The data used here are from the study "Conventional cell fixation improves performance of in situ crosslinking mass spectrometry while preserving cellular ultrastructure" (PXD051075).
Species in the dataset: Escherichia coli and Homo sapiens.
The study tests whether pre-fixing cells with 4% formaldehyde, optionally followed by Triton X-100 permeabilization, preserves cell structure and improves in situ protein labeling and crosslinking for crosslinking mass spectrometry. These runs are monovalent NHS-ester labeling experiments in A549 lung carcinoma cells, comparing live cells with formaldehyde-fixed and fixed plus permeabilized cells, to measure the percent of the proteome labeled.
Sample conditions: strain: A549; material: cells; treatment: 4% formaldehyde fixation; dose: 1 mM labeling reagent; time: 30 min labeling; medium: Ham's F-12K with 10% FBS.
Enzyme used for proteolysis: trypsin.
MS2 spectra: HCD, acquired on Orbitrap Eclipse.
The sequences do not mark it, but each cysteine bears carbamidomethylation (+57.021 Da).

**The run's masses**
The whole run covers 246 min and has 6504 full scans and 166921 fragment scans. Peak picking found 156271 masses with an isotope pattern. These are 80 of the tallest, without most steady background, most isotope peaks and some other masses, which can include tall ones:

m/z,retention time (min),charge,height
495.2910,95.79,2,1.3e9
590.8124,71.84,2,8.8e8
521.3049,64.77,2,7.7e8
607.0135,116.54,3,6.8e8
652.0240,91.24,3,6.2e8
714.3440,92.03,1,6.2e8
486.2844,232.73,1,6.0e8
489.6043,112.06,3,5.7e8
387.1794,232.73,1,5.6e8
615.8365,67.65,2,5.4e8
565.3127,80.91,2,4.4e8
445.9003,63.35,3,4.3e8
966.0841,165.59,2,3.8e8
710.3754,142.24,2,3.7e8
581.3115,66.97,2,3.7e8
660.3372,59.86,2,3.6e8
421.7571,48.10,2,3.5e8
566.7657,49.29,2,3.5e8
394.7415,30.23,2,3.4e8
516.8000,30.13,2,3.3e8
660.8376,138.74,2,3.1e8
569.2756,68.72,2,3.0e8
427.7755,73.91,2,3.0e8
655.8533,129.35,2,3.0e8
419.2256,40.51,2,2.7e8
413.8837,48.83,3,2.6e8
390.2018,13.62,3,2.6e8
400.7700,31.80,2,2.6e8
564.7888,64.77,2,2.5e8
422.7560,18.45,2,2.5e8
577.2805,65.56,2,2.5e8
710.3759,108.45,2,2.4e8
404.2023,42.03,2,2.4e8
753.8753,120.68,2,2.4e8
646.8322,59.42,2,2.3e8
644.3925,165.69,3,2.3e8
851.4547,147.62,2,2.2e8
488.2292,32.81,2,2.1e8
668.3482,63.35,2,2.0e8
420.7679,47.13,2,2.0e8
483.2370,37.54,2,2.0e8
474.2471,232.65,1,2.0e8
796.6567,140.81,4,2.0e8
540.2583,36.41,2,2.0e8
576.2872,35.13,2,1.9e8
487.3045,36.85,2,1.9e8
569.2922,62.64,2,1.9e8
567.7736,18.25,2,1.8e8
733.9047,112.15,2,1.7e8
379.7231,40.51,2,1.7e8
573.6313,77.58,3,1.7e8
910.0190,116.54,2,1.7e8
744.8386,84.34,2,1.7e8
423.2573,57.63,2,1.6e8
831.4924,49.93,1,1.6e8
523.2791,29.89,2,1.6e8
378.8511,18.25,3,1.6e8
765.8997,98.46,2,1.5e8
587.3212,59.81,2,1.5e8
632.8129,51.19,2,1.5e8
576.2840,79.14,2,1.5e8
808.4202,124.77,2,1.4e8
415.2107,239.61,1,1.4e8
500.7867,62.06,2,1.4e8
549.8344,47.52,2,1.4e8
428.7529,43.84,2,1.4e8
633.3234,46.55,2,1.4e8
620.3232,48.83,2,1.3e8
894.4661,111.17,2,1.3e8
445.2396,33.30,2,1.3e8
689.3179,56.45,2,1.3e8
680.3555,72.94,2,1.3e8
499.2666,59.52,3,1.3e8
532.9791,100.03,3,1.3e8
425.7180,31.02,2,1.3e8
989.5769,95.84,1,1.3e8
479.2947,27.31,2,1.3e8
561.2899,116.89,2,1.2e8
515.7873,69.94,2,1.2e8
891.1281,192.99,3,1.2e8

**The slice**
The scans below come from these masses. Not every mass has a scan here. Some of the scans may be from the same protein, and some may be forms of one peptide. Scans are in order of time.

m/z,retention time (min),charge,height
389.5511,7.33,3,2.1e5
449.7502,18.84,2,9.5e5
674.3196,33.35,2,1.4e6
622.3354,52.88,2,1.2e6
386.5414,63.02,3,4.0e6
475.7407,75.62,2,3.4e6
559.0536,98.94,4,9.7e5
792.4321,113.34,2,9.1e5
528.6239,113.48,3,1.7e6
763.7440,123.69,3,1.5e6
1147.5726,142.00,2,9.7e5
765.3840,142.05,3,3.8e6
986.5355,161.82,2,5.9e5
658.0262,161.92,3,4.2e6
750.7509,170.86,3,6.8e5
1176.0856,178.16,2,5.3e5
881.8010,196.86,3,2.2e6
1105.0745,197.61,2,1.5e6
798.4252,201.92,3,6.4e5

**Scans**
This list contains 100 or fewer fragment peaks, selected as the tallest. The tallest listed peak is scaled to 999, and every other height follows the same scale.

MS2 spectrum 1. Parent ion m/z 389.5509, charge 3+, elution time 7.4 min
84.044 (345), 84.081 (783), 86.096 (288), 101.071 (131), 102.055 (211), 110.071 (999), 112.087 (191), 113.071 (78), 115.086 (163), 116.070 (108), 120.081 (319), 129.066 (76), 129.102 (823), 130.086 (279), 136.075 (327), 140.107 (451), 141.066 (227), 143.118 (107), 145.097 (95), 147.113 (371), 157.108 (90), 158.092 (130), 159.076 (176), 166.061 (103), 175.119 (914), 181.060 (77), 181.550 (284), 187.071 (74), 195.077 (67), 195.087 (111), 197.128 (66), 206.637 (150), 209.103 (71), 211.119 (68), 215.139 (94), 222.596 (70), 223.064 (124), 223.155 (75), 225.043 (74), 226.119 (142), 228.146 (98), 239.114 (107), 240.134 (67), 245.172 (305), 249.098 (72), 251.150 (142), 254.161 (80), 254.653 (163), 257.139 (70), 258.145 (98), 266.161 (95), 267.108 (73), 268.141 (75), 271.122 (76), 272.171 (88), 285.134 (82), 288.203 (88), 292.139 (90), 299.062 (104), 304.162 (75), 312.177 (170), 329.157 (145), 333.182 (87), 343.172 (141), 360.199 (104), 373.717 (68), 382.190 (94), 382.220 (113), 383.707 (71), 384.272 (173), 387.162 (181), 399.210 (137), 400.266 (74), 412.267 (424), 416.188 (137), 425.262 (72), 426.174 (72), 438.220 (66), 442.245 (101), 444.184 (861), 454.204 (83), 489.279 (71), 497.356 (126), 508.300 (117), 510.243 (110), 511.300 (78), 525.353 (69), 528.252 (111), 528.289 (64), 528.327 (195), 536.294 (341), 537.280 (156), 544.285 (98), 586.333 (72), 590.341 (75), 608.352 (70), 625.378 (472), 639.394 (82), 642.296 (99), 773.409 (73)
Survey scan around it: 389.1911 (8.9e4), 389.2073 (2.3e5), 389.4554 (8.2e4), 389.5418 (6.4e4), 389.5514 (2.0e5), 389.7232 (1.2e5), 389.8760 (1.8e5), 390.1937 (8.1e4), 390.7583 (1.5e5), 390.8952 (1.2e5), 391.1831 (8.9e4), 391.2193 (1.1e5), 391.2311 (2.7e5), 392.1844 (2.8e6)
Ions assigned:
110.07 → immonium H
175.12 → y1
412.27 → b3
84.04 → immonium E-18
86.10 → immonium L/I
102.06 → immonium E
112.09 → immonium R-17
384.27 → a3
312.18 → y2
206.64 → b3^2
399.21 → y3
158.09 → y1-17
497.36 → a4
528.25 → y4
510.24 → y4-18
642.30 → y5
228.15 → b2
157.11 → y1-18
639.39 → b5
525.35 → b4
211.12 → b2-17
Candidate: RAK(prop)LNESHR [strong, 90%]
Source protein: Spectrin alpha chain, non-erythrocytic 1 (SPTAN1, Q13813)

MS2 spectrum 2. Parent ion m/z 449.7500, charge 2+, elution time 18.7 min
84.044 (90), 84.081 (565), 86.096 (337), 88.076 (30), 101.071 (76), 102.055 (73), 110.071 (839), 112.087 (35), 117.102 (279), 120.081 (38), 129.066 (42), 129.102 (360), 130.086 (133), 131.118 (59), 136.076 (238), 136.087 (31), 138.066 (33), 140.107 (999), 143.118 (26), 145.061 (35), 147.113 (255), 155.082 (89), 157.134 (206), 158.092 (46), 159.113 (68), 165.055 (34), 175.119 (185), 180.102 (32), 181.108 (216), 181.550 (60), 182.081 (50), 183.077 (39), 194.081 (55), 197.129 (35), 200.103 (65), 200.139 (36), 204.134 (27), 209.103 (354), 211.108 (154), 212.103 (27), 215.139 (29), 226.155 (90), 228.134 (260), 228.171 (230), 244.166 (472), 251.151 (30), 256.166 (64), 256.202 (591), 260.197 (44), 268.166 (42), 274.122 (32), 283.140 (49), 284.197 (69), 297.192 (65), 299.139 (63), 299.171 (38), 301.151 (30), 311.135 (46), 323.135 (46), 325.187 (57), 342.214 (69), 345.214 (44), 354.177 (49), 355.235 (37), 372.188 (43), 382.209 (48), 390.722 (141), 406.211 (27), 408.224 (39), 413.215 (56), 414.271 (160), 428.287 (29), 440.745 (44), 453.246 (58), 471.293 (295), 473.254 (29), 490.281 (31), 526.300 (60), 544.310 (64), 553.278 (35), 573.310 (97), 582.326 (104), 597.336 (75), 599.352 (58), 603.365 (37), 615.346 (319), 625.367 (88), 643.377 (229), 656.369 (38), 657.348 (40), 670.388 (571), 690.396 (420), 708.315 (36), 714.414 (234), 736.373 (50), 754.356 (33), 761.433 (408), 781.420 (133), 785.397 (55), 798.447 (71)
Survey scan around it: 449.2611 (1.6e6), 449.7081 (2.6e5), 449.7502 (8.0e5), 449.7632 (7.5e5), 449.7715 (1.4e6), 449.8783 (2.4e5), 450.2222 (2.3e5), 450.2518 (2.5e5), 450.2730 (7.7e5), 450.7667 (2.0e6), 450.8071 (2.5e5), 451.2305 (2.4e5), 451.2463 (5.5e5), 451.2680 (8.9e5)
Ions assigned:
110.07 → immonium H
690.40 → y5
761.43 → y6
209.10 → b2
86.10 → immonium L/I
181.11 → a2
175.12 → y1
342.21 → y2-17
354.18 → b6-17^2
158.09 → y1-17
440.75 → precursor-18^2
603.37 → y4
112.09 → immonium R-17
490.28 → y3
473.25 → y3-17
Candidate: HASLMK(prop)R [strong, 90%]
Source protein: Spectrin alpha chain, non-erythrocytic 1 (SPTAN1, Q13813)

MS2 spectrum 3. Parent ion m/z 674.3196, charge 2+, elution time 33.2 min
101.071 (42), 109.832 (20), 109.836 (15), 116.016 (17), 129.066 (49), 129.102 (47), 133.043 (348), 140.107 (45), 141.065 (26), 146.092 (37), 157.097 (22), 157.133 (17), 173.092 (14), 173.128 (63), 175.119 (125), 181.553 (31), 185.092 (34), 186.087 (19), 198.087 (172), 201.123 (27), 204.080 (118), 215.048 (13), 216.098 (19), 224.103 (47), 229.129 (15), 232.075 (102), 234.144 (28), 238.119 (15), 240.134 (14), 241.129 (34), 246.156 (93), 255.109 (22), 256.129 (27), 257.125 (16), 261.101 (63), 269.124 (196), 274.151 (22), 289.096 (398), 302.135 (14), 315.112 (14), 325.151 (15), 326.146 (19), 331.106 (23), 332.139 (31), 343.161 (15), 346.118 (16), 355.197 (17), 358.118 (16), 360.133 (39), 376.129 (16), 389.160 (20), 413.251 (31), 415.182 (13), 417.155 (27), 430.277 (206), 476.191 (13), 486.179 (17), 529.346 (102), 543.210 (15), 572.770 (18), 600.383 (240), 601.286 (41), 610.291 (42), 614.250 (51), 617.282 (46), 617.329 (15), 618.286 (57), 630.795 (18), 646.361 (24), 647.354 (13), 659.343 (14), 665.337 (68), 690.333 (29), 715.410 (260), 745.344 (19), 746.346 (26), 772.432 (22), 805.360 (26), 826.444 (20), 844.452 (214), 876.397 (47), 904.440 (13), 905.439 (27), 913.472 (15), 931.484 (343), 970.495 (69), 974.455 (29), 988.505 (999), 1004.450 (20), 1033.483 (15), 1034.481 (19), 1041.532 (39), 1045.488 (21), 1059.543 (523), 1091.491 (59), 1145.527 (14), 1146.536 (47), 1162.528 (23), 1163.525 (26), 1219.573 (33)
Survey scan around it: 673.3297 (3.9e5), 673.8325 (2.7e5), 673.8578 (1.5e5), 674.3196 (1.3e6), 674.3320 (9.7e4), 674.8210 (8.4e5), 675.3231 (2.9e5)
Ions assigned:
988.51 → y9
1059.54 → y10
289.10 → b3
133.04 → immonium C(cam)
931.48 → y8
715.41 → y6
600.38 → y5
844.45 → y7
430.28 → y3
198.09 → AGS-18 internal
175.12 → y1
204.08 → AC-28 internal
529.35 → y4
232.08 → AC internal
246.16 → y2
970.50 → y9-18
261.10 → a3
129.07 → b2
101.07 → a2
610.29 → y11^2
601.29 → y11-18^2
1041.53 → y10-18
360.13 → b4
1219.57 → y11
332.14 → a4
413.25 → y3-17
417.16 → b5
826.44 → y7-18
389.16 → a5
216.10 → AGS internal
486.18 → b6-18
376.13 → CAGS internal
229.13 → y2-17
913.47 → y8-18
415.18 → EDAV internal
Candidate: GACAGSEDAVK(prop)AR [strong, 90%]
Source protein: Spectrin alpha chain, non-erythrocytic 1 (SPTAN1, Q13813)

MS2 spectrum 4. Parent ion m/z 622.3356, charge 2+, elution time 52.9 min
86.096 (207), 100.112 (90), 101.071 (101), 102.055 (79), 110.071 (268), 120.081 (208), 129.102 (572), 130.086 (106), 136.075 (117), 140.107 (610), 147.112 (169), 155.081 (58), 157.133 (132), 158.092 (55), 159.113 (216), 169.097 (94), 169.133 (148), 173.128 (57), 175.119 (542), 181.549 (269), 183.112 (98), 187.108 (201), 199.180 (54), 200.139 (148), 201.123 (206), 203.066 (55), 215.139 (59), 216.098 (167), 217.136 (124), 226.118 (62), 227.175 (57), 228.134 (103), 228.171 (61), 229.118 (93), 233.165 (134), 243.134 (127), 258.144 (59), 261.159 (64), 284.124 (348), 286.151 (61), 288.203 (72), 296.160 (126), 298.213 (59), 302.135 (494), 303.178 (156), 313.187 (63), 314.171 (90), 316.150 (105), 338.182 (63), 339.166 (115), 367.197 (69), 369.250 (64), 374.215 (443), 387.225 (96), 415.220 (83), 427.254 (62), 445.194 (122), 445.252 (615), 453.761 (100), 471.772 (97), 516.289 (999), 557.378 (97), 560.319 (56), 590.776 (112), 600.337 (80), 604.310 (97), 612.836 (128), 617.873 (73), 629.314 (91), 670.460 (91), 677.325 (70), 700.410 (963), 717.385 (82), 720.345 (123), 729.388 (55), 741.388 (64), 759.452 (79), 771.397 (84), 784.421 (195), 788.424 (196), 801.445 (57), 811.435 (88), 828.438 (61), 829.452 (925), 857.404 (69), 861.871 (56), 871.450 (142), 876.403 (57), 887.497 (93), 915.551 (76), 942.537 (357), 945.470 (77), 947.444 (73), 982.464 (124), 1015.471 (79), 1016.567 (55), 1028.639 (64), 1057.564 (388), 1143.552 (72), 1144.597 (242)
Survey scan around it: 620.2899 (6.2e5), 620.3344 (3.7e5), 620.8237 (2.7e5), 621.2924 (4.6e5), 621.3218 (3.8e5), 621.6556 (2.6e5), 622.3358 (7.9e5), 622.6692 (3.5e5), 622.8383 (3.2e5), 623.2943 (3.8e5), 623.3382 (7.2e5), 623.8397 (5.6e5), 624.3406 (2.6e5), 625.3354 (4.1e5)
Ions assigned:
516.29 → y5
700.41 → y6
829.45 → y7
445.25 → y4
175.12 → y1
302.14 → b3
374.22 → y3
1057.56 → y9
942.54 → y8
284.12 → b3-18
1144.60 → y10
159.11 → a2
86.10 → immonium L/I
201.12 → DL-28 internal
187.11 → b2
303.18 → y2
243.13 → LE internal
296.16 → EK(prop)-18 internal
445.19 → SDLE internal
316.15 → SDL internal
101.07 → immonium Q
471.77 → y8^2
387.23 → a4
169.10 → b2-18
229.12 → DL internal
314.17 → EK(prop) internal
811.44 → y7-18
415.22 → b4
102.06 → immonium E
427.25 → LEK(prop) internal
286.15 → y2-17
215.14 → LE-28 internal
203.07 → SD internal
158.09 → y1-17
Candidate: VSDLEK(prop)AAAQR [strong, 90%]
Source protein: Spectrin alpha chain, non-erythrocytic 1 (SPTAN1, Q13813)

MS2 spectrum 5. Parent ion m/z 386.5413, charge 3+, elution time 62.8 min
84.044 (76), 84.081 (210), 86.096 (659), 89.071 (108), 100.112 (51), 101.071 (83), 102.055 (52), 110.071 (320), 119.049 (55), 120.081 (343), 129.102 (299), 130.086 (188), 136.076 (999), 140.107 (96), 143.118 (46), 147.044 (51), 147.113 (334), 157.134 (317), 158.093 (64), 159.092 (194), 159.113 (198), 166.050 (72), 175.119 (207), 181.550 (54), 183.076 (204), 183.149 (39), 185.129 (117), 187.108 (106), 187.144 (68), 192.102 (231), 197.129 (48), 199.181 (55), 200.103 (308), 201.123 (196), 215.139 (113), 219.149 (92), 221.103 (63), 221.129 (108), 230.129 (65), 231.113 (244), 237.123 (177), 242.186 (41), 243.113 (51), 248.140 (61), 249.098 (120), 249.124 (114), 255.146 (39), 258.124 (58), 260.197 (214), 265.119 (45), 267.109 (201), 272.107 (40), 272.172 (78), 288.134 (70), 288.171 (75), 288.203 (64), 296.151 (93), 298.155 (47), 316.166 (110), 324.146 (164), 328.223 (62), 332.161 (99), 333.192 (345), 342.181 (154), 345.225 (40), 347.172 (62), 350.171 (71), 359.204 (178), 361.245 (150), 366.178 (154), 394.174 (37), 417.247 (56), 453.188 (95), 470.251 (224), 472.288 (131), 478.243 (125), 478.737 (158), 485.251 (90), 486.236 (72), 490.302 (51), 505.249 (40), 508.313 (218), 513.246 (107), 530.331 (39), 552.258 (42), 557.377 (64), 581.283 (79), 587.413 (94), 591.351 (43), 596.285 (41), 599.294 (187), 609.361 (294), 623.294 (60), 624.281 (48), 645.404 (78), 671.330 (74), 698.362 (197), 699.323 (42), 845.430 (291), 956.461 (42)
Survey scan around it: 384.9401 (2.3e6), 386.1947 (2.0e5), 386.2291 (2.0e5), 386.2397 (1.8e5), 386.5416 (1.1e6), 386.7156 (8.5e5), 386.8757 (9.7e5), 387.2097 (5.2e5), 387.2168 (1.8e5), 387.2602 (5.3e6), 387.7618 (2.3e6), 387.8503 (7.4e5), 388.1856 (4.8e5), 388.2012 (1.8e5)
Ions assigned:
86.10 → immonium L/I
333.19 → y2
120.08 → immonium F
147.11 → y1
110.07 → immonium H
157.13 → a2
129.10 → y1-18
845.43 → y6
470.25 → y3
84.08 → immonium K-17
698.36 → y5
159.09 → immonium W
130.09 → y1-17
599.29 → y4
478.74 → y7-17^2
366.18 → VEH internal
478.24 → y7-18^2
185.13 → b2
316.17 → y2-17
513.25 → FVEH internal
453.19 → EHW internal
101.07 → immonium Q
581.28 → y4-18
84.04 → immonium E-18
347.17 → AQF internal
102.06 → immonium E
552.26 → VEHW internal
956.46 → y7-17
Candidate: LAQFVEHWK [very strong, 99%]
Source protein: Spectrin alpha chain, non-erythrocytic 1 (SPTAN1, Q13813)

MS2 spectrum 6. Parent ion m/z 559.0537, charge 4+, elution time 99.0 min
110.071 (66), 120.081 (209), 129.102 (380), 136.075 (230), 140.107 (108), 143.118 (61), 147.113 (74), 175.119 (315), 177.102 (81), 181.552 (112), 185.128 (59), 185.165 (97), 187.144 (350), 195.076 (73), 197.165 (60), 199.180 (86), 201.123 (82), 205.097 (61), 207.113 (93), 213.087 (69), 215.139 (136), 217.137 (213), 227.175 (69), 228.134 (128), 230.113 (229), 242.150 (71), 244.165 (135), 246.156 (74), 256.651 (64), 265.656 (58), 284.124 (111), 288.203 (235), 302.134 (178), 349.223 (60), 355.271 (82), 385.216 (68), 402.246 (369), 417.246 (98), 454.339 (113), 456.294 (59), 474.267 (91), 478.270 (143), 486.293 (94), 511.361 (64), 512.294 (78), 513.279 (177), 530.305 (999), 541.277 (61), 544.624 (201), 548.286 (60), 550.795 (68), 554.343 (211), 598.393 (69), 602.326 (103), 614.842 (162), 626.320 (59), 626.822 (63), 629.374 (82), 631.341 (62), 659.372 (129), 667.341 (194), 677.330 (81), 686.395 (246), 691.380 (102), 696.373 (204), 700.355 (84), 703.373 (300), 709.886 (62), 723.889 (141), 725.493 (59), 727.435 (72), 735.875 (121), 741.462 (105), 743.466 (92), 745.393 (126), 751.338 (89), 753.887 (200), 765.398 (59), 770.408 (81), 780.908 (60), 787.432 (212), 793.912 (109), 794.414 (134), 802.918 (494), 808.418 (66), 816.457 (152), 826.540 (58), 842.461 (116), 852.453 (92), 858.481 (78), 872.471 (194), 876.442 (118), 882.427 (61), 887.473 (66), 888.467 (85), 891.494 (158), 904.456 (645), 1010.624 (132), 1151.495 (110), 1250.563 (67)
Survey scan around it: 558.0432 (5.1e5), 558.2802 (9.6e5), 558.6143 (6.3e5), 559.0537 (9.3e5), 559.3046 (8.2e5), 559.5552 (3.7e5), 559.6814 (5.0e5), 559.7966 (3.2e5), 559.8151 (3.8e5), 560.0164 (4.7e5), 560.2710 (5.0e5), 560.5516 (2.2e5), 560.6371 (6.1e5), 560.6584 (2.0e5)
Ions assigned:
530.31 → y4
802.92 → b15^2
402.25 → y3
175.12 → y1
686.40 → y6
288.20 → y2
136.08 → immonium Y
696.37 → y12^2
753.89 → y13^2
667.34 → b12^2
513.28 → y4-17
614.84 → y11^2
723.89 → b13^2
794.41 → b15-18^2 isotope
842.46 → b8
454.34 → b4
793.91 → b15-18^2
852.45 → b16^2
355.27 → b3
629.37 → y5
512.29 → y4-18
727.44 → b7
598.39 → b6
385.22 → y3-17
511.36 → b5
765.40 → b14-18^2
265.66 → y4^2
Candidate: KLLVGSEDYGRDLTGVQNLR [very strong, 99%]
Source protein: Spectrin alpha chain, non-erythrocytic 1 (SPTAN1, Q13813)

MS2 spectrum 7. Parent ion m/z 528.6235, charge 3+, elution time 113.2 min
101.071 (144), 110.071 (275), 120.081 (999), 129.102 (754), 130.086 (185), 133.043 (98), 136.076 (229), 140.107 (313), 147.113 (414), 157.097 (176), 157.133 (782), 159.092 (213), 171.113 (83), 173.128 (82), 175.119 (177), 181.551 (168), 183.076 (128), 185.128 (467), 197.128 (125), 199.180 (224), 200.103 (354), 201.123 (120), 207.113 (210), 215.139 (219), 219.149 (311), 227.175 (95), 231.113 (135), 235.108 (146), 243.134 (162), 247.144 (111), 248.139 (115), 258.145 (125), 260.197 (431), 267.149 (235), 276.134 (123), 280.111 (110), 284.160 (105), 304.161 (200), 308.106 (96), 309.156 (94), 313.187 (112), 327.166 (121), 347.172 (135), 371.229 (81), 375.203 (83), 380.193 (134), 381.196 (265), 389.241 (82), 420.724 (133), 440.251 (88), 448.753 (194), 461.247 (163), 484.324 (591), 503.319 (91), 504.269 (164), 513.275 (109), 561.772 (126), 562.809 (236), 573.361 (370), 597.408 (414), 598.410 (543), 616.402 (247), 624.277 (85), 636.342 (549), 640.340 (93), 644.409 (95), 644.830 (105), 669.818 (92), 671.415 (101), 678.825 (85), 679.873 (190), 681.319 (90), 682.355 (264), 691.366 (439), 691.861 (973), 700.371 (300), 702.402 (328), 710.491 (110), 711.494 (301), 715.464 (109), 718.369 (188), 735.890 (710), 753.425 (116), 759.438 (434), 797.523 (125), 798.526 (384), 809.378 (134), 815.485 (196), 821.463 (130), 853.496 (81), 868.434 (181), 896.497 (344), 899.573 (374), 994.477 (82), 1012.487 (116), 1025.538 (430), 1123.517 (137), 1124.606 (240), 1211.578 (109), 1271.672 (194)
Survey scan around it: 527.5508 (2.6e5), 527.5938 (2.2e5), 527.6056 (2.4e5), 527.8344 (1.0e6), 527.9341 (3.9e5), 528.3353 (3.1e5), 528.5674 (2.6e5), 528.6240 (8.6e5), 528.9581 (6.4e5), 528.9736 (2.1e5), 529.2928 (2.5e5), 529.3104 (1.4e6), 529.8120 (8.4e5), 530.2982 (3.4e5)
Compared with scan 5, the neutral mass is about 426.25 Da heavier. Shared peaks include scan 5's b2 and y1. Moved by the same mass: scan 5's y2 to 759.44 (y5 here), y3 to 896.50 (y6 here), y4 to 1025.54 (y7 here), y5 to 1124.61 (y8 here), y6 to 1271.67 (y9 here).
Ions assigned:
120.08 → immonium F
691.86 → y10-17^2
157.13 → a2
129.10 → y1-18
735.89 → y11^2
636.34 → y9^2
185.13 → b2
691.37 → y10-18^2
759.44 → y5
260.20 → y2
1025.54 → y7
147.11 → y1
573.36 → y4
200.10 → AQ internal
896.50 → y6
219.15 → FV-28 internal
700.37 → y10^2
110.07 → immonium H
1124.61 → y8
562.81 → y8^2
215.14 → EL-28 internal
159.09 → immonium W
448.75 → y6^2
1271.67 → y9
130.09 → y1-17
504.27 → y7-18^2
243.13 → EL internal
101.07 → immonium Q
347.17 → AQF internal
276.13 → QF internal
248.14 → QF-28 internal
313.19 → b3
247.14 → FV internal
513.28 → y7^2
375.20 → QFV internal
389.24 → y3
994.48 → b8-17
371.23 → y3-18
Candidate: LAQFVEHWK(prop)ELK [strong, 90%]
Source protein: Spectrin alpha chain, non-erythrocytic 1 (SPTAN1, Q13813)

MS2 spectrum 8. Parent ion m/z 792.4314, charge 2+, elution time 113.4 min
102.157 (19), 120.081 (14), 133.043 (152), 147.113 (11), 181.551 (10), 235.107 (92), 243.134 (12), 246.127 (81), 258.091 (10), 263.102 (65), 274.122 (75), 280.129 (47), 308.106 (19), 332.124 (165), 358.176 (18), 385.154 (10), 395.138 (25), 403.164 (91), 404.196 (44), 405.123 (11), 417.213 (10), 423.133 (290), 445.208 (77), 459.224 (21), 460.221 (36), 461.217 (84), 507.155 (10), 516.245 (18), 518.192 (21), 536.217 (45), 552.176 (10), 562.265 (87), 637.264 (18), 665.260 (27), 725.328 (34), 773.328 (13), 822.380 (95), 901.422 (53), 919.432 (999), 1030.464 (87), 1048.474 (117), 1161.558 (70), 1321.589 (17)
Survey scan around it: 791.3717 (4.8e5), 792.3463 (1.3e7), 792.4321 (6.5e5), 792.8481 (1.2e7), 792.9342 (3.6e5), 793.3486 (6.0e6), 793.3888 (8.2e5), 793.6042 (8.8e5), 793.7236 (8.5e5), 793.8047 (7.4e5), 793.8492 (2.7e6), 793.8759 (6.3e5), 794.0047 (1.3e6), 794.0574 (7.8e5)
Ions assigned: no ion series assigned
Candidate: unidentified

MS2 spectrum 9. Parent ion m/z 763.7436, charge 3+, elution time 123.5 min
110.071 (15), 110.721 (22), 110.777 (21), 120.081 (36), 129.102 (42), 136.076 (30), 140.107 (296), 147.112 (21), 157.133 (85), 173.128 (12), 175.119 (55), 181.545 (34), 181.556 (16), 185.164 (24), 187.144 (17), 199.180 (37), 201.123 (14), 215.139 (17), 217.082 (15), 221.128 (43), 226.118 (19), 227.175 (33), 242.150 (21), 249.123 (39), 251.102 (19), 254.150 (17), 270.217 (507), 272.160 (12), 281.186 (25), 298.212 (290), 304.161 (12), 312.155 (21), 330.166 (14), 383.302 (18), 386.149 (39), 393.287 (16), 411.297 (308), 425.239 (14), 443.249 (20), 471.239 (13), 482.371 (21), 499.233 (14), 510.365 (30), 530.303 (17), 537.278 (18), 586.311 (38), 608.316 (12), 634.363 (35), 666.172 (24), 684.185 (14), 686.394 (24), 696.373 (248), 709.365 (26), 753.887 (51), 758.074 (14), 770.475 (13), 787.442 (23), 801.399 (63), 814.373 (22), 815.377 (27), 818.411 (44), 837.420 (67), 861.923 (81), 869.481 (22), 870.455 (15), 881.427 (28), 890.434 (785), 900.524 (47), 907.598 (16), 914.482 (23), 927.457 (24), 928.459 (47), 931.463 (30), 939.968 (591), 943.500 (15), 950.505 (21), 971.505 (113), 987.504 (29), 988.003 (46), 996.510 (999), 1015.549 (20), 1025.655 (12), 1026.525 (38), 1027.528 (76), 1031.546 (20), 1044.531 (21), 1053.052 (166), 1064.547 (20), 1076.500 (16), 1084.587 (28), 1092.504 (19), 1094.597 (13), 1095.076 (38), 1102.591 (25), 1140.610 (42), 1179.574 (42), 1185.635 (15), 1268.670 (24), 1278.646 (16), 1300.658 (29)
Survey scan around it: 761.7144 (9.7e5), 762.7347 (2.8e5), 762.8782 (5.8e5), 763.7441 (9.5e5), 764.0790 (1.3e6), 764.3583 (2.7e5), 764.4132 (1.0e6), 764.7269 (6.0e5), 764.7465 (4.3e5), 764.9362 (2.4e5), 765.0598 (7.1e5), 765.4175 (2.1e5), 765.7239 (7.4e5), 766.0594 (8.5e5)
Relative to scan 6, this peptide measures about 56.02 Da heavier. Recurring here: that scan's y1, y4, y6, y12^2 and y13^2. Shifted by that mass: that scan's b3 to 411.30, b4 to 510.37.
Ions assigned:
996.51 → y18^2
890.43 → y16^2
939.97 → y17^2
270.22 → a2
411.30 → b3
298.21 → b2
696.37 → y12^2
1053.05 → y19^2
157.13 → a1
861.92 → y15^2
175.12 → y1
753.89 → y13^2
900.52 → y8
988.00 → y18-17^2
818.41 → y14^2
199.18 → LL-28 internal
227.18 → LL internal
931.46 → y17-17^2
136.08 → immonium Y
510.37 → b4
987.50 → y18-18^2
881.43 → y16-18^2
281.19 → b2-17
686.39 → y6
787.44 → y7
482.37 → a4
1044.53 → b9-17
312.16 → DLT-18 internal
1015.55 → y9
383.30 → a3
530.30 → y4
254.15 → LTG-18 internal
215.14 → LT internal
187.14 → LT-28 internal
393.29 → b3-18
217.08 → SE internal
330.17 → DLT internal
758.07 → precursor-17^3
272.16 → LTG internal
Candidate: K(prop)LLVGSEDYGRDLTGVQNLR [strong, 90%]
Source protein: Spectrin alpha chain, non-erythrocytic 1 (SPTAN1, Q13813)

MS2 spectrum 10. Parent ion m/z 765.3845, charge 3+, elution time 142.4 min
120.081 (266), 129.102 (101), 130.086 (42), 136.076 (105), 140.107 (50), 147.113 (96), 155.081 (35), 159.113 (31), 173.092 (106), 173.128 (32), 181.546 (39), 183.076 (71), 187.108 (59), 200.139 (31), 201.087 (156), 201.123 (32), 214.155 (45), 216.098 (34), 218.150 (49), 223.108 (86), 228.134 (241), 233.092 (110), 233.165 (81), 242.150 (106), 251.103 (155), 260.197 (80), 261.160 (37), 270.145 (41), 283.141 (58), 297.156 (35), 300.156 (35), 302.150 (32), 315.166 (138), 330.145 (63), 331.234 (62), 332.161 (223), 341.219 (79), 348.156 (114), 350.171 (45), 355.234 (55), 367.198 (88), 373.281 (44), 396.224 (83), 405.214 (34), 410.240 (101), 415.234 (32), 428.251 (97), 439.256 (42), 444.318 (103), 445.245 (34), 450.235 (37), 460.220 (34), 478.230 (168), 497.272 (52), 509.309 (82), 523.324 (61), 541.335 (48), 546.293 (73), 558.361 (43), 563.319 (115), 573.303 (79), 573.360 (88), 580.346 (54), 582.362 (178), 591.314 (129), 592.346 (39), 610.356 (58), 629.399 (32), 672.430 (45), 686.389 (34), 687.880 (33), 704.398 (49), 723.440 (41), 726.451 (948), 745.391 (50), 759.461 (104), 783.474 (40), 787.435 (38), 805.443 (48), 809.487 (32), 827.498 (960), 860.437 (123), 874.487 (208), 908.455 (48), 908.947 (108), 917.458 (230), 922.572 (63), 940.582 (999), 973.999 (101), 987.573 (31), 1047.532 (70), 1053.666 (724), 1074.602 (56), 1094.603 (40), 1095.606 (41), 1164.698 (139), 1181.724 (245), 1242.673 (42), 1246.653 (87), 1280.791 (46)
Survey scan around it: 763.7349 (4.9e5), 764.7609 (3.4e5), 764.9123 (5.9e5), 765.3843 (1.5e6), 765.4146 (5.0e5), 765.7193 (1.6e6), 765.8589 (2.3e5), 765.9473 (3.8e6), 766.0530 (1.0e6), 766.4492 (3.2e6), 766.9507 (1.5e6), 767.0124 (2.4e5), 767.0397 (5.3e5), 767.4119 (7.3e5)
Ions assigned:
120.08 → immonium F
917.46 → y17^2
874.49 → y8
201.09 → b2
860.44 → y16^2
348.16 → b3
908.95 → y17-17^2
173.09 → a2
759.46 → y7
444.32 → y4
129.10 → y1-18
974.00 → y18^2
147.11 → y1
573.36 → y5
1246.65 → y12
260.20 → y2
183.08 → b2-18
1047.53 → y19^2
330.15 → b3-18
1074.60 → y10
745.39 → y14^2
908.46 → y17-18^2
672.43 → y6
373.28 → y3
130.09 → y1-17
300.16 → VEA internal
687.88 → y13^2
987.57 → y9
Candidate: EAFLNTEDKGDSLDSVEALIK [very strong, 99%]
Source protein: Spectrin alpha chain, non-erythrocytic 1 (SPTAN1, Q13813)
Likely interfering peptide: YSVQLLTPANLLAK, 2+, precursor 765.95. Ions: y2 218.15, b2 251.10, y3 331.23, b3 350.17, b4 478.23, y5 558.36, b5 591.31, y6 629.40, b6 704.40, y7 726.45, b7 805.44, y8 827.50, y9 940.58, y10 1053.67, y11 1181.72, y12 1280.79

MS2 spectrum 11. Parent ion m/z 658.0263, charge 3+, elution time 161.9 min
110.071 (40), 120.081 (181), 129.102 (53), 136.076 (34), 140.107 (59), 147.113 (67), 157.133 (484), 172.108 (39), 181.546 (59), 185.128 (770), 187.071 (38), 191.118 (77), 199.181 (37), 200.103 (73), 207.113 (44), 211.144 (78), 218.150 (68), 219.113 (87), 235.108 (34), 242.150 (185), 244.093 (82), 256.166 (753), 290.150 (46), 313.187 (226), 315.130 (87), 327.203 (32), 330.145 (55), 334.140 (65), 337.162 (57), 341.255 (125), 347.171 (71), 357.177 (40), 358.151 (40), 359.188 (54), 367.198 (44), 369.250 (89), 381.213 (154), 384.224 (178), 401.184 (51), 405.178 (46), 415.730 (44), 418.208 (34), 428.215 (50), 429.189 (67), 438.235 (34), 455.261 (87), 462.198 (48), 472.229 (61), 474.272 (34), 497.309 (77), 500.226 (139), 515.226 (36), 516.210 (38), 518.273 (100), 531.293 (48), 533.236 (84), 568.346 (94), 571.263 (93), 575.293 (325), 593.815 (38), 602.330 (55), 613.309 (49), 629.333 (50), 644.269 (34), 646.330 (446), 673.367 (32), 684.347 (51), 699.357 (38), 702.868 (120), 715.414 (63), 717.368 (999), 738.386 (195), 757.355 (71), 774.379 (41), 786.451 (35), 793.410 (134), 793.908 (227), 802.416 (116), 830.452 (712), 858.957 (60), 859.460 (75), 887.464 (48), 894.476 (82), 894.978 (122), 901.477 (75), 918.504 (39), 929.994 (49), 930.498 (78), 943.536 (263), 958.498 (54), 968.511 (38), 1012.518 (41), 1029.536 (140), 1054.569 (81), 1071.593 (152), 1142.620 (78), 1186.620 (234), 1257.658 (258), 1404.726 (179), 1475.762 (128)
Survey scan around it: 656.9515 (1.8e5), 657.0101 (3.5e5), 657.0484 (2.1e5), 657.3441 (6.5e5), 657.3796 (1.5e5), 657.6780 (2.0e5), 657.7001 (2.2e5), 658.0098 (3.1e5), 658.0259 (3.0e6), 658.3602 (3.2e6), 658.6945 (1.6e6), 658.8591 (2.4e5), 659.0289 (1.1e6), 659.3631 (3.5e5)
Ions assigned:
717.37 → y7
185.13 → b2
256.17 → b3
830.45 → y8
157.13 → a2
646.33 → y6
575.29 → y5
943.54 → y9
1257.66 → y12
1186.62 → y11
793.91 → y15-17^2
313.19 → ALQ internal
738.39 → y14^2
242.15 → LQ internal
120.08 → immonium F
1404.73 → y13
384.22 → AALQ internal
381.21 → y3
1071.59 → y10
1029.54 → b10
793.41 → y15-18^2
1475.76 → y14
341.26 → a4
894.98 → y17^2 isotope
702.87 → y13^2
802.42 → y15^2
518.27 → y4
568.35 → b6
369.25 → b4
219.11 → AF internal
315.13 → ADQ internal
894.48 → y17^2
244.09 → DQ internal
1054.57 → y10-17
930.50 → y18^2 isotope
1142.62 → b11
497.31 → b5
191.12 → AF-28 internal
901.48 → b9
859.46 → y16^2 isotope
200.10 → QA internal
347.17 → QAF internal
218.15 → y2
147.11 → y1
429.19 → AGHY internal
334.14 → FAD internal
715.41 → b7
858.96 → y16^2
337.16 → AAGH internal
359.19 → y7^2
129.10 → y1-18
428.22 → ADQL internal
629.33 → y12^2
929.99 → y18^2
462.20 → FADQ internal
290.15 → AFA internal
405.18 → AFAD internal
207.11 → YA-28 internal
415.73 → y8^2
1012.52 → b10-17
358.15 → GHY internal
357.18 → DQL internal
110.07 → immonium H
172.11 → QA-28 internal
187.07 → AD internal
593.82 → y11^2
786.45 → b8
235.11 → YA internal
136.08 → immonium Y
418.21 → QAFA internal
Candidate: IAALQAFADQLIAAGHYAK [very strong, 99%]
Source protein: Spectrin alpha chain, non-erythrocytic 1 (SPTAN1, Q13813)

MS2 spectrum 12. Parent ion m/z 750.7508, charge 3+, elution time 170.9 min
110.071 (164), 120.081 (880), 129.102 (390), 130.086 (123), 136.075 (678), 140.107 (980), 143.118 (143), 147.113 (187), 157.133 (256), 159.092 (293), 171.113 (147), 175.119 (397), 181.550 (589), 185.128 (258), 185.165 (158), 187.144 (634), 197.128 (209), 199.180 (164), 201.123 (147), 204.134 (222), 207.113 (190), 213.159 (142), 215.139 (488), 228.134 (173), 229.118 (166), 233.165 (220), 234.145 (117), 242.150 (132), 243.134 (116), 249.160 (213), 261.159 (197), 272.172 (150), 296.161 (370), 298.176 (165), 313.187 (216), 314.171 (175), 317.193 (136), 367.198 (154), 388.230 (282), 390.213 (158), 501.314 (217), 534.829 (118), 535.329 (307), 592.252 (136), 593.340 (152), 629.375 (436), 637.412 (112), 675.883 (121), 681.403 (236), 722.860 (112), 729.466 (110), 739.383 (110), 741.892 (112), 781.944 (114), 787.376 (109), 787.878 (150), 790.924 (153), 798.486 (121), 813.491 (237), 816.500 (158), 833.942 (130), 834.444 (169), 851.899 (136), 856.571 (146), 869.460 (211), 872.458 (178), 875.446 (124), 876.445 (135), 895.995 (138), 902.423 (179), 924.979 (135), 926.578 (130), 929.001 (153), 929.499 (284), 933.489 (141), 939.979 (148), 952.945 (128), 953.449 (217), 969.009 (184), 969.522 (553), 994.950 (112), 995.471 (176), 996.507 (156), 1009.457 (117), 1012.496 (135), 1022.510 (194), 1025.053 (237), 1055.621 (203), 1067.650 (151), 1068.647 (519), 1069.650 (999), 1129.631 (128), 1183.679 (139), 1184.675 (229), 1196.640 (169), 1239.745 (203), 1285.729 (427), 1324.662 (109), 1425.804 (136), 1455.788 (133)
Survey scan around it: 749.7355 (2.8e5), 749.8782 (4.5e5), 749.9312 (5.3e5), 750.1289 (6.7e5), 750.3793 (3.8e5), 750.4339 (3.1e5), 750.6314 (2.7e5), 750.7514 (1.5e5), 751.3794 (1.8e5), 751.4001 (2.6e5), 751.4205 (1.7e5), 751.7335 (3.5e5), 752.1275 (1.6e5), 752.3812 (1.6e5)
Relative to scan 7, the neutral mass is about 666.38 Da heavier. Shared peaks include that scan's b2 and b3. Moved by the same mass, divided by the ion's charge: that scan's y1 to 813.49 (y7 here), y2 to 926.58 (y8 here), y3 to 1055.62 (y9 here), y4 to 1239.75 (y10 here), y6^2 to 781.94 (y12^2 here).
Ions assigned:
120.08 → immonium F
629.38 → y6
175.12 → y1
296.16 → b3-17
159.09 → immonium W
388.23 → y4
185.13 → b2
157.13 → a2
1025.05 → y16-17^2
813.49 → y7
501.31 → y5
313.19 → b3
1055.62 → y9
1239.75 → y10
110.07 → immonium H
896.00 → y14^2
317.19 → y3
926.58 → y8
781.94 → y12^2
1324.66 → b10
Candidate: LAQFVEHWK(prop)ELK(prop)QLAAAR [strong, 90%]
Source protein: Spectrin alpha chain, non-erythrocytic 1 (SPTAN1, Q13813)

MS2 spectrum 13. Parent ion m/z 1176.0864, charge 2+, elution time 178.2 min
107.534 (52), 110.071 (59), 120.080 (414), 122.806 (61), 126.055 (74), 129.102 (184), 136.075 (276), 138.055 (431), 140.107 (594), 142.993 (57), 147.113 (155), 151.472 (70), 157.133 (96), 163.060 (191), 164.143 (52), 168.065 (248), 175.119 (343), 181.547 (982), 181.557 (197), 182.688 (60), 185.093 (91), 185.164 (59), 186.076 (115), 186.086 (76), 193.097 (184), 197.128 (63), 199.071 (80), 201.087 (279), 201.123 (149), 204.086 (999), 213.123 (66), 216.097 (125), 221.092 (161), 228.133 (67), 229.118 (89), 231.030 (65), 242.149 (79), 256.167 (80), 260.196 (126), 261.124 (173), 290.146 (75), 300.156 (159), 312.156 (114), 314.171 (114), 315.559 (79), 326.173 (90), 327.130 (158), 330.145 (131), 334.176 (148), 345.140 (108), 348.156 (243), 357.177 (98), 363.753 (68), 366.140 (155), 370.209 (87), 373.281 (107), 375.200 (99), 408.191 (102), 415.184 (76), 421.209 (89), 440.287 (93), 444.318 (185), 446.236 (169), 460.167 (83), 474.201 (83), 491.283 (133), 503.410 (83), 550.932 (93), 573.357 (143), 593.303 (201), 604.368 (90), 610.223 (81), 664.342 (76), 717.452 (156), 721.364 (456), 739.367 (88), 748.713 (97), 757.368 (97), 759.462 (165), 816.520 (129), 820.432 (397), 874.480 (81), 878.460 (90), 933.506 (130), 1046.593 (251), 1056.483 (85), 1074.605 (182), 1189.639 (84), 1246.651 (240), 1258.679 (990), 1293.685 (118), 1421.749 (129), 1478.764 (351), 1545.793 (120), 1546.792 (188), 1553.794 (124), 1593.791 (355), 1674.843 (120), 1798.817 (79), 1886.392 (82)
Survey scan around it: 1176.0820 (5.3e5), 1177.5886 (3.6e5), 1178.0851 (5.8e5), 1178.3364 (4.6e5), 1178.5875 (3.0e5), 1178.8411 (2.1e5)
Ions assigned:
120.08 → immonium F
201.09 → b2
348.16 → b3
1246.65 → y12
1546.79 → y14 isotope
444.32 → y4
129.10 → y1-18
1074.61 → y10
759.46 → y7
147.11 → y1
573.36 → y5
330.15 → b3-18
260.20 → y2
1674.84 → y15
1545.79 → y14
373.28 → y3
1189.64 → y11
874.48 → y8
Candidate: EAFLNTEDK(prop)GDSLDSVEALIK picked at isotope +1 [strong, 90%]
Source protein: Spectrin alpha chain, non-erythrocytic 1 (SPTAN1, Q13813)

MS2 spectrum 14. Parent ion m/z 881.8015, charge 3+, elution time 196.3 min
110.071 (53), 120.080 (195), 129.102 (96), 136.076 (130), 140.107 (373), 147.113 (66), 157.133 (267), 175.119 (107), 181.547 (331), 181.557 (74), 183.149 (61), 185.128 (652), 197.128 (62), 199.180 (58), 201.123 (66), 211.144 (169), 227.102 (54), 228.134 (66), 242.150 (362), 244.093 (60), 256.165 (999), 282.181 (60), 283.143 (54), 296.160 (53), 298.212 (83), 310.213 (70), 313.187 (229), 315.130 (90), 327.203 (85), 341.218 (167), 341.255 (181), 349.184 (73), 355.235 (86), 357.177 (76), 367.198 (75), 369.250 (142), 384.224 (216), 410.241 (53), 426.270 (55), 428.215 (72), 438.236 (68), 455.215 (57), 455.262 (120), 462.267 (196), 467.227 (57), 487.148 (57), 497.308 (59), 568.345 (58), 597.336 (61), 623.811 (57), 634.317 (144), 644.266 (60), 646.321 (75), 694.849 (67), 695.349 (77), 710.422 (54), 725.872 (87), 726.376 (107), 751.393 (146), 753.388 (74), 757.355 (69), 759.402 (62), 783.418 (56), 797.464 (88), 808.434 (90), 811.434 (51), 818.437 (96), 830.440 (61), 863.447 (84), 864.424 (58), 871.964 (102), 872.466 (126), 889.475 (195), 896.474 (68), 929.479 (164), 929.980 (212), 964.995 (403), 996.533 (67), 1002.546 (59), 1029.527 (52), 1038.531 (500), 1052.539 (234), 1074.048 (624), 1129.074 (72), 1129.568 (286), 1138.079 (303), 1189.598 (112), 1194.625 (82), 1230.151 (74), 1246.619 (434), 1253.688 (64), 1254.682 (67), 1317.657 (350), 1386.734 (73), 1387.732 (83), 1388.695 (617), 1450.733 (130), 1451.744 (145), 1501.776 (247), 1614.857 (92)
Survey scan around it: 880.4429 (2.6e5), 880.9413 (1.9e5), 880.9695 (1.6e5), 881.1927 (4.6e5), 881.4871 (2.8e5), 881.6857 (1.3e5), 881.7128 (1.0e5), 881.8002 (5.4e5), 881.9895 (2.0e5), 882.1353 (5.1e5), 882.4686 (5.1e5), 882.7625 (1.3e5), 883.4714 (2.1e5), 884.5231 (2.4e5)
Against scan 11, the neutral mass is about 671.33 Da heavier. The peaks in common include that scan's b2, b3, b4, b5 and b6. Moved by the same mass: that scan's y1 to 818.44 (y7 here), y2 to 889.48 (y8 here), y3 to 1052.54 (y9 here), y4 to 1189.60 (y10 here), y5 to 1246.62 (y11 here).
Ions assigned:
256.17 → b3
185.13 → b2
1074.05 → y20^2
1388.70 → y13
1038.53 → y19^2
1246.62 → y11
965.00 → y18^2
242.15 → LQ internal
1317.66 → y12
1138.08 → y21^2
1129.57 → y21-17^2
157.13 → a2
1501.78 → y14
1052.54 → y9
313.19 → ALQ internal
384.22 → AALQ internal
929.98 → y17^2 isotope
462.27 → y4
889.48 → y8
120.08 → immonium F
341.26 → a4
929.48 → y17^2
751.39 → y14^2
634.32 → y6
369.25 → b4
136.08 → immonium Y
872.47 → y16^2 isotope
1189.60 → y10
175.12 → y1
871.96 → y16^2
818.44 → y7
1614.86 → y15
315.13 → ADQ internal
355.24 → QLI internal
863.45 → y16-17^2
298.21 → LIA internal
1194.63 → y22^2
695.35 → y13^2 isotope
357.18 → DQL internal
349.18 → y3
428.22 → ADQL internal
1129.07 → y21-18^2
694.85 → y13^2
996.53 → b19-18^2
201.12 → IS internal
244.09 → DQ internal
497.31 → b5
568.35 → b6
623.81 → y11^2
426.27 → QLIA internal
110.07 → immonium H
Candidate: IAALQAFADQLIAAGHYAK(prop)GDISSR [strong, 90%]
Source protein: Spectrin alpha chain, non-erythrocytic 1 (SPTAN1, Q13813)

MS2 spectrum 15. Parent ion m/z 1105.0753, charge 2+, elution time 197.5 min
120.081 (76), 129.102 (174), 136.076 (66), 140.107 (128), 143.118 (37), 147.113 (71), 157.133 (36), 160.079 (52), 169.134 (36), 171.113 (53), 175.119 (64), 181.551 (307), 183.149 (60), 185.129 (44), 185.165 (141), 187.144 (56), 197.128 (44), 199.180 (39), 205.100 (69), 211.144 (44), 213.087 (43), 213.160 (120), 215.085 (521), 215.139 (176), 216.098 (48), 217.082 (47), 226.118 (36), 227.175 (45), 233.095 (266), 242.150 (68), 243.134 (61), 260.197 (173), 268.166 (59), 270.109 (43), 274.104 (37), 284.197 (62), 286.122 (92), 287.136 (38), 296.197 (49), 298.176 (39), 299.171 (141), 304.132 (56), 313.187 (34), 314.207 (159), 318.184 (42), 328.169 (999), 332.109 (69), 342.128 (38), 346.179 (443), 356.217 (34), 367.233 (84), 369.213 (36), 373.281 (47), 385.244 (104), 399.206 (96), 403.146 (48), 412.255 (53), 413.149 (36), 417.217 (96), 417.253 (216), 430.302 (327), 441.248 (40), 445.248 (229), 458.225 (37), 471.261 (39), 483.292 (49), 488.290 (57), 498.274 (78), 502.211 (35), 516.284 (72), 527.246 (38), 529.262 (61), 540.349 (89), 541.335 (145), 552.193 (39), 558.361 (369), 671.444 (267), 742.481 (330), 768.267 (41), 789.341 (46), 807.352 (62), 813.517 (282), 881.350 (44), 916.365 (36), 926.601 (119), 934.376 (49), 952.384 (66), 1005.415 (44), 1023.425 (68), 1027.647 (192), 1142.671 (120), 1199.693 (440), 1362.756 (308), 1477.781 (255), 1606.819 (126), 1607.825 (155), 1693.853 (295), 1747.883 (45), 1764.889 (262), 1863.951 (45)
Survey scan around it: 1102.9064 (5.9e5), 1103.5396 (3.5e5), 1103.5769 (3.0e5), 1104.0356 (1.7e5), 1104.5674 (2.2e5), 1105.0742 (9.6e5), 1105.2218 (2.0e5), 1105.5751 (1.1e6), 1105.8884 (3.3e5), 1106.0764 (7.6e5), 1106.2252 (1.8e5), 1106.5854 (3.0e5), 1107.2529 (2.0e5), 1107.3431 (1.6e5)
Ions assigned:
328.17 → b3-18
215.09 → b2-18
346.18 → b3
1199.69 → y12
558.36 → y5
742.48 → y7
430.30 → y4
1362.76 → y13
1693.85 → y16
813.52 → y8
671.44 → y6
233.10 → b2
1764.89 → y17
1477.78 → y14
445.25 → b4
417.25 → a4
1027.65 → y10
215.14 → TL internal
129.10 → y1-18
260.20 → y2
314.21 → TLV internal
1607.83 → y15 isotope
541.34 → y5-17
185.17 → LV-28 internal
299.17 → IQG internal
1606.82 → y15
213.16 → LV internal
1142.67 → y11
926.60 → y9
385.24 → TLVA internal
498.27 → b5-18
516.28 → b5
147.11 → y1
205.10 → a2
332.11 → SED internal
242.15 → IQ internal
136.08 → immonium Y
284.20 → LVA internal
488.29 → a5
187.14 → TL-28 internal
412.26 → IQGL internal
171.11 → VA internal
296.20 → TLV-18 internal
403.15 → ASED internal
373.28 → y3
217.08 → SE internal
1863.95 → y18
227.18 → LL internal
1747.88 → y17-17
185.13 → LA internal
197.13 → TL-18 internal
318.18 → a3
199.18 → LL-28 internal
274.10 → GDT internal
143.12 → VA-28 internal
157.13 → LA-28 internal
313.19 → AIQ internal
Candidate: MTLVASEDYGDTLAAIQGLLK [very strong, 99%]
Source protein: Spectrin alpha chain, non-erythrocytic 1 (SPTAN1, Q13813)

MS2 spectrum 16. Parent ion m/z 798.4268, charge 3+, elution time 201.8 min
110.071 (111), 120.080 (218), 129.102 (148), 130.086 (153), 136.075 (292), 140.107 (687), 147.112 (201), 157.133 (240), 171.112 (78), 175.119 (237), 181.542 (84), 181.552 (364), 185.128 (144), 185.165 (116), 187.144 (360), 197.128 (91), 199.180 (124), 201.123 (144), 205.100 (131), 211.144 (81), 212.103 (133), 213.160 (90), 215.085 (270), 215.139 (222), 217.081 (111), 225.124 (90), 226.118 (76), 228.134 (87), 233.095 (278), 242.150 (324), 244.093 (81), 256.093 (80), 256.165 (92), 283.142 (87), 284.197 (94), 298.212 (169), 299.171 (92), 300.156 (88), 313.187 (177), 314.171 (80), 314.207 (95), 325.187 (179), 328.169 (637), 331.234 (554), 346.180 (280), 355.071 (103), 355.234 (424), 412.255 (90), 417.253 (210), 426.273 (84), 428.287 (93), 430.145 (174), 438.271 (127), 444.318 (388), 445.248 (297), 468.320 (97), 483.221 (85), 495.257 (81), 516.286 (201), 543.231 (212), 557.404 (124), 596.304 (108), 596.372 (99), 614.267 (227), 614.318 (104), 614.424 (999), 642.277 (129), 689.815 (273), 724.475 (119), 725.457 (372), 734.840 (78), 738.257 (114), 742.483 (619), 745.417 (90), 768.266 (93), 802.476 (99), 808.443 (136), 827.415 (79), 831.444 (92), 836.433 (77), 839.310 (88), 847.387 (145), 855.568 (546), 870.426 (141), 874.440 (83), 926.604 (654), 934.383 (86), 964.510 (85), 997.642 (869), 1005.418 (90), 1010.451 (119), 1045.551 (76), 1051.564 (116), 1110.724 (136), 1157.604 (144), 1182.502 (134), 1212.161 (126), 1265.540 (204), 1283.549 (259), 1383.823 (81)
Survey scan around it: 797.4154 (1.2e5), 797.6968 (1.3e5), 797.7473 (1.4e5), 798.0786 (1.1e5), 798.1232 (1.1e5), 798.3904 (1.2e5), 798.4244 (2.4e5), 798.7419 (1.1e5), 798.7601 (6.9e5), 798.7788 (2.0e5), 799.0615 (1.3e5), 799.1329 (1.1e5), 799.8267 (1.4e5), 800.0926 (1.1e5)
Relative to scan 15, the neutral mass is about 184.12 Da heavier. Recurring here: scan 15's b2, b3, b4, b5 and y1. Moved by the same mass: scan 15's y2 to 444.32 (y3 here), y3 to 557.40 (y4 here), y4 to 614.42 (y5 here), y5 to 742.48 (y6 here), y6 to 855.57 (y7 here).
Ions assigned:
614.42 → y5
997.64 → y9
926.60 → y8
328.17 → b3-18
742.48 → y6
331.23 → y2
855.57 → y7
444.32 → y3
725.46 → y6-17
187.14 → TL-28 internal
242.15 → IQ internal
445.25 → b4
136.08 → immonium Y
346.18 → b3
233.10 → b2
215.09 → b2-18
1283.55 → b12
157.13 → LA-28 internal
215.14 → TL internal
417.25 → a4
1265.54 → b12-18
516.29 → b5
147.11 → y1
313.19 → AIQ internal
298.21 → LK(prop) internal
130.09 → y1-17
129.10 → y1-18
847.39 → b8
185.13 → LA internal
1110.72 → y10
1182.50 → b11
205.10 → a2
557.40 → y4
1010.45 → b9
185.17 → LV-28 internal
217.08 → SE internal
468.32 → GLLK(prop) internal
314.21 → y2-17
284.20 → LVA internal
428.29 → y7^2
299.17 → IQG internal
256.17 → LAA internal
197.13 → TL-18 internal
213.16 → LV internal
412.26 → IQGL internal
1383.82 → y13
171.11 → VA internal
Candidate: MTLVASEDYGDTLAAIQGLLK(prop)K [strong, 90%]
Source protein: Spectrin alpha chain, non-erythrocytic 1 (SPTAN1, Q13813)

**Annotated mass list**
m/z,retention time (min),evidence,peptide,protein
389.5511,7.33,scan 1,RAK(prop)LNESHR,SPTAN1
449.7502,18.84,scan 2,HASLMK(prop)R,SPTAN1
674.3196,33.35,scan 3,GACAGSEDAVK(prop)AR,SPTAN1
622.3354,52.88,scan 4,VSDLEK(prop)AAAQR,SPTAN1
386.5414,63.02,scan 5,LAQFVEHWK,SPTAN1
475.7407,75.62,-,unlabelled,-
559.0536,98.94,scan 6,KLLVGSEDYGRDLTGVQNLR,SPTAN1
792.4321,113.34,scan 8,unlabelled,-
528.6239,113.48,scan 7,LAQFVEHWK(prop)ELK,SPTAN1
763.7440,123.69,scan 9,K(prop)LLVGSEDYGRDLTGVQNLR,SPTAN1
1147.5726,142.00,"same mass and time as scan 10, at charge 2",EAFLNTEDKGDSLDSVEALIK,SPTAN1
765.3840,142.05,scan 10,EAFLNTEDKGDSLDSVEALIK,SPTAN1
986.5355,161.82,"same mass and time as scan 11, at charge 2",IAALQAFADQLIAAGHYAK,SPTAN1
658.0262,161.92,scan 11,IAALQAFADQLIAAGHYAK,SPTAN1
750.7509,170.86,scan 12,LAQFVEHWK(prop)ELK(prop)QLAAAR,SPTAN1
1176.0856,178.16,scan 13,EAFLNTEDK(prop)GDSLDSVEALIK picked at isotope +1,SPTAN1
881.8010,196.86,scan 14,IAALQAFADQLIAAGHYAK(prop)GDISSR,SPTAN1
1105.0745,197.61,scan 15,MTLVASEDYGDTLAAIQGLLK,SPTAN1
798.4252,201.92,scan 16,MTLVASEDYGDTLAAIQGLLK(prop)K,SPTAN1

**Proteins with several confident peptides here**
- Scans 1, 2, 3, 4, 5, 6, 7, 9, 10, 11, 12, 13, 14, 15 and 16: 13 peptides of Spectrin alpha chain, non-erythrocytic 1 (SPTAN1, Q13813). These scans cover residues 1465-1485, 1501-1525, 1620-1632, 1757-1765, 1784-1803, 1845-1862, 1890-1911, 1958-1968 and 2058-2064 of its 2472 residues.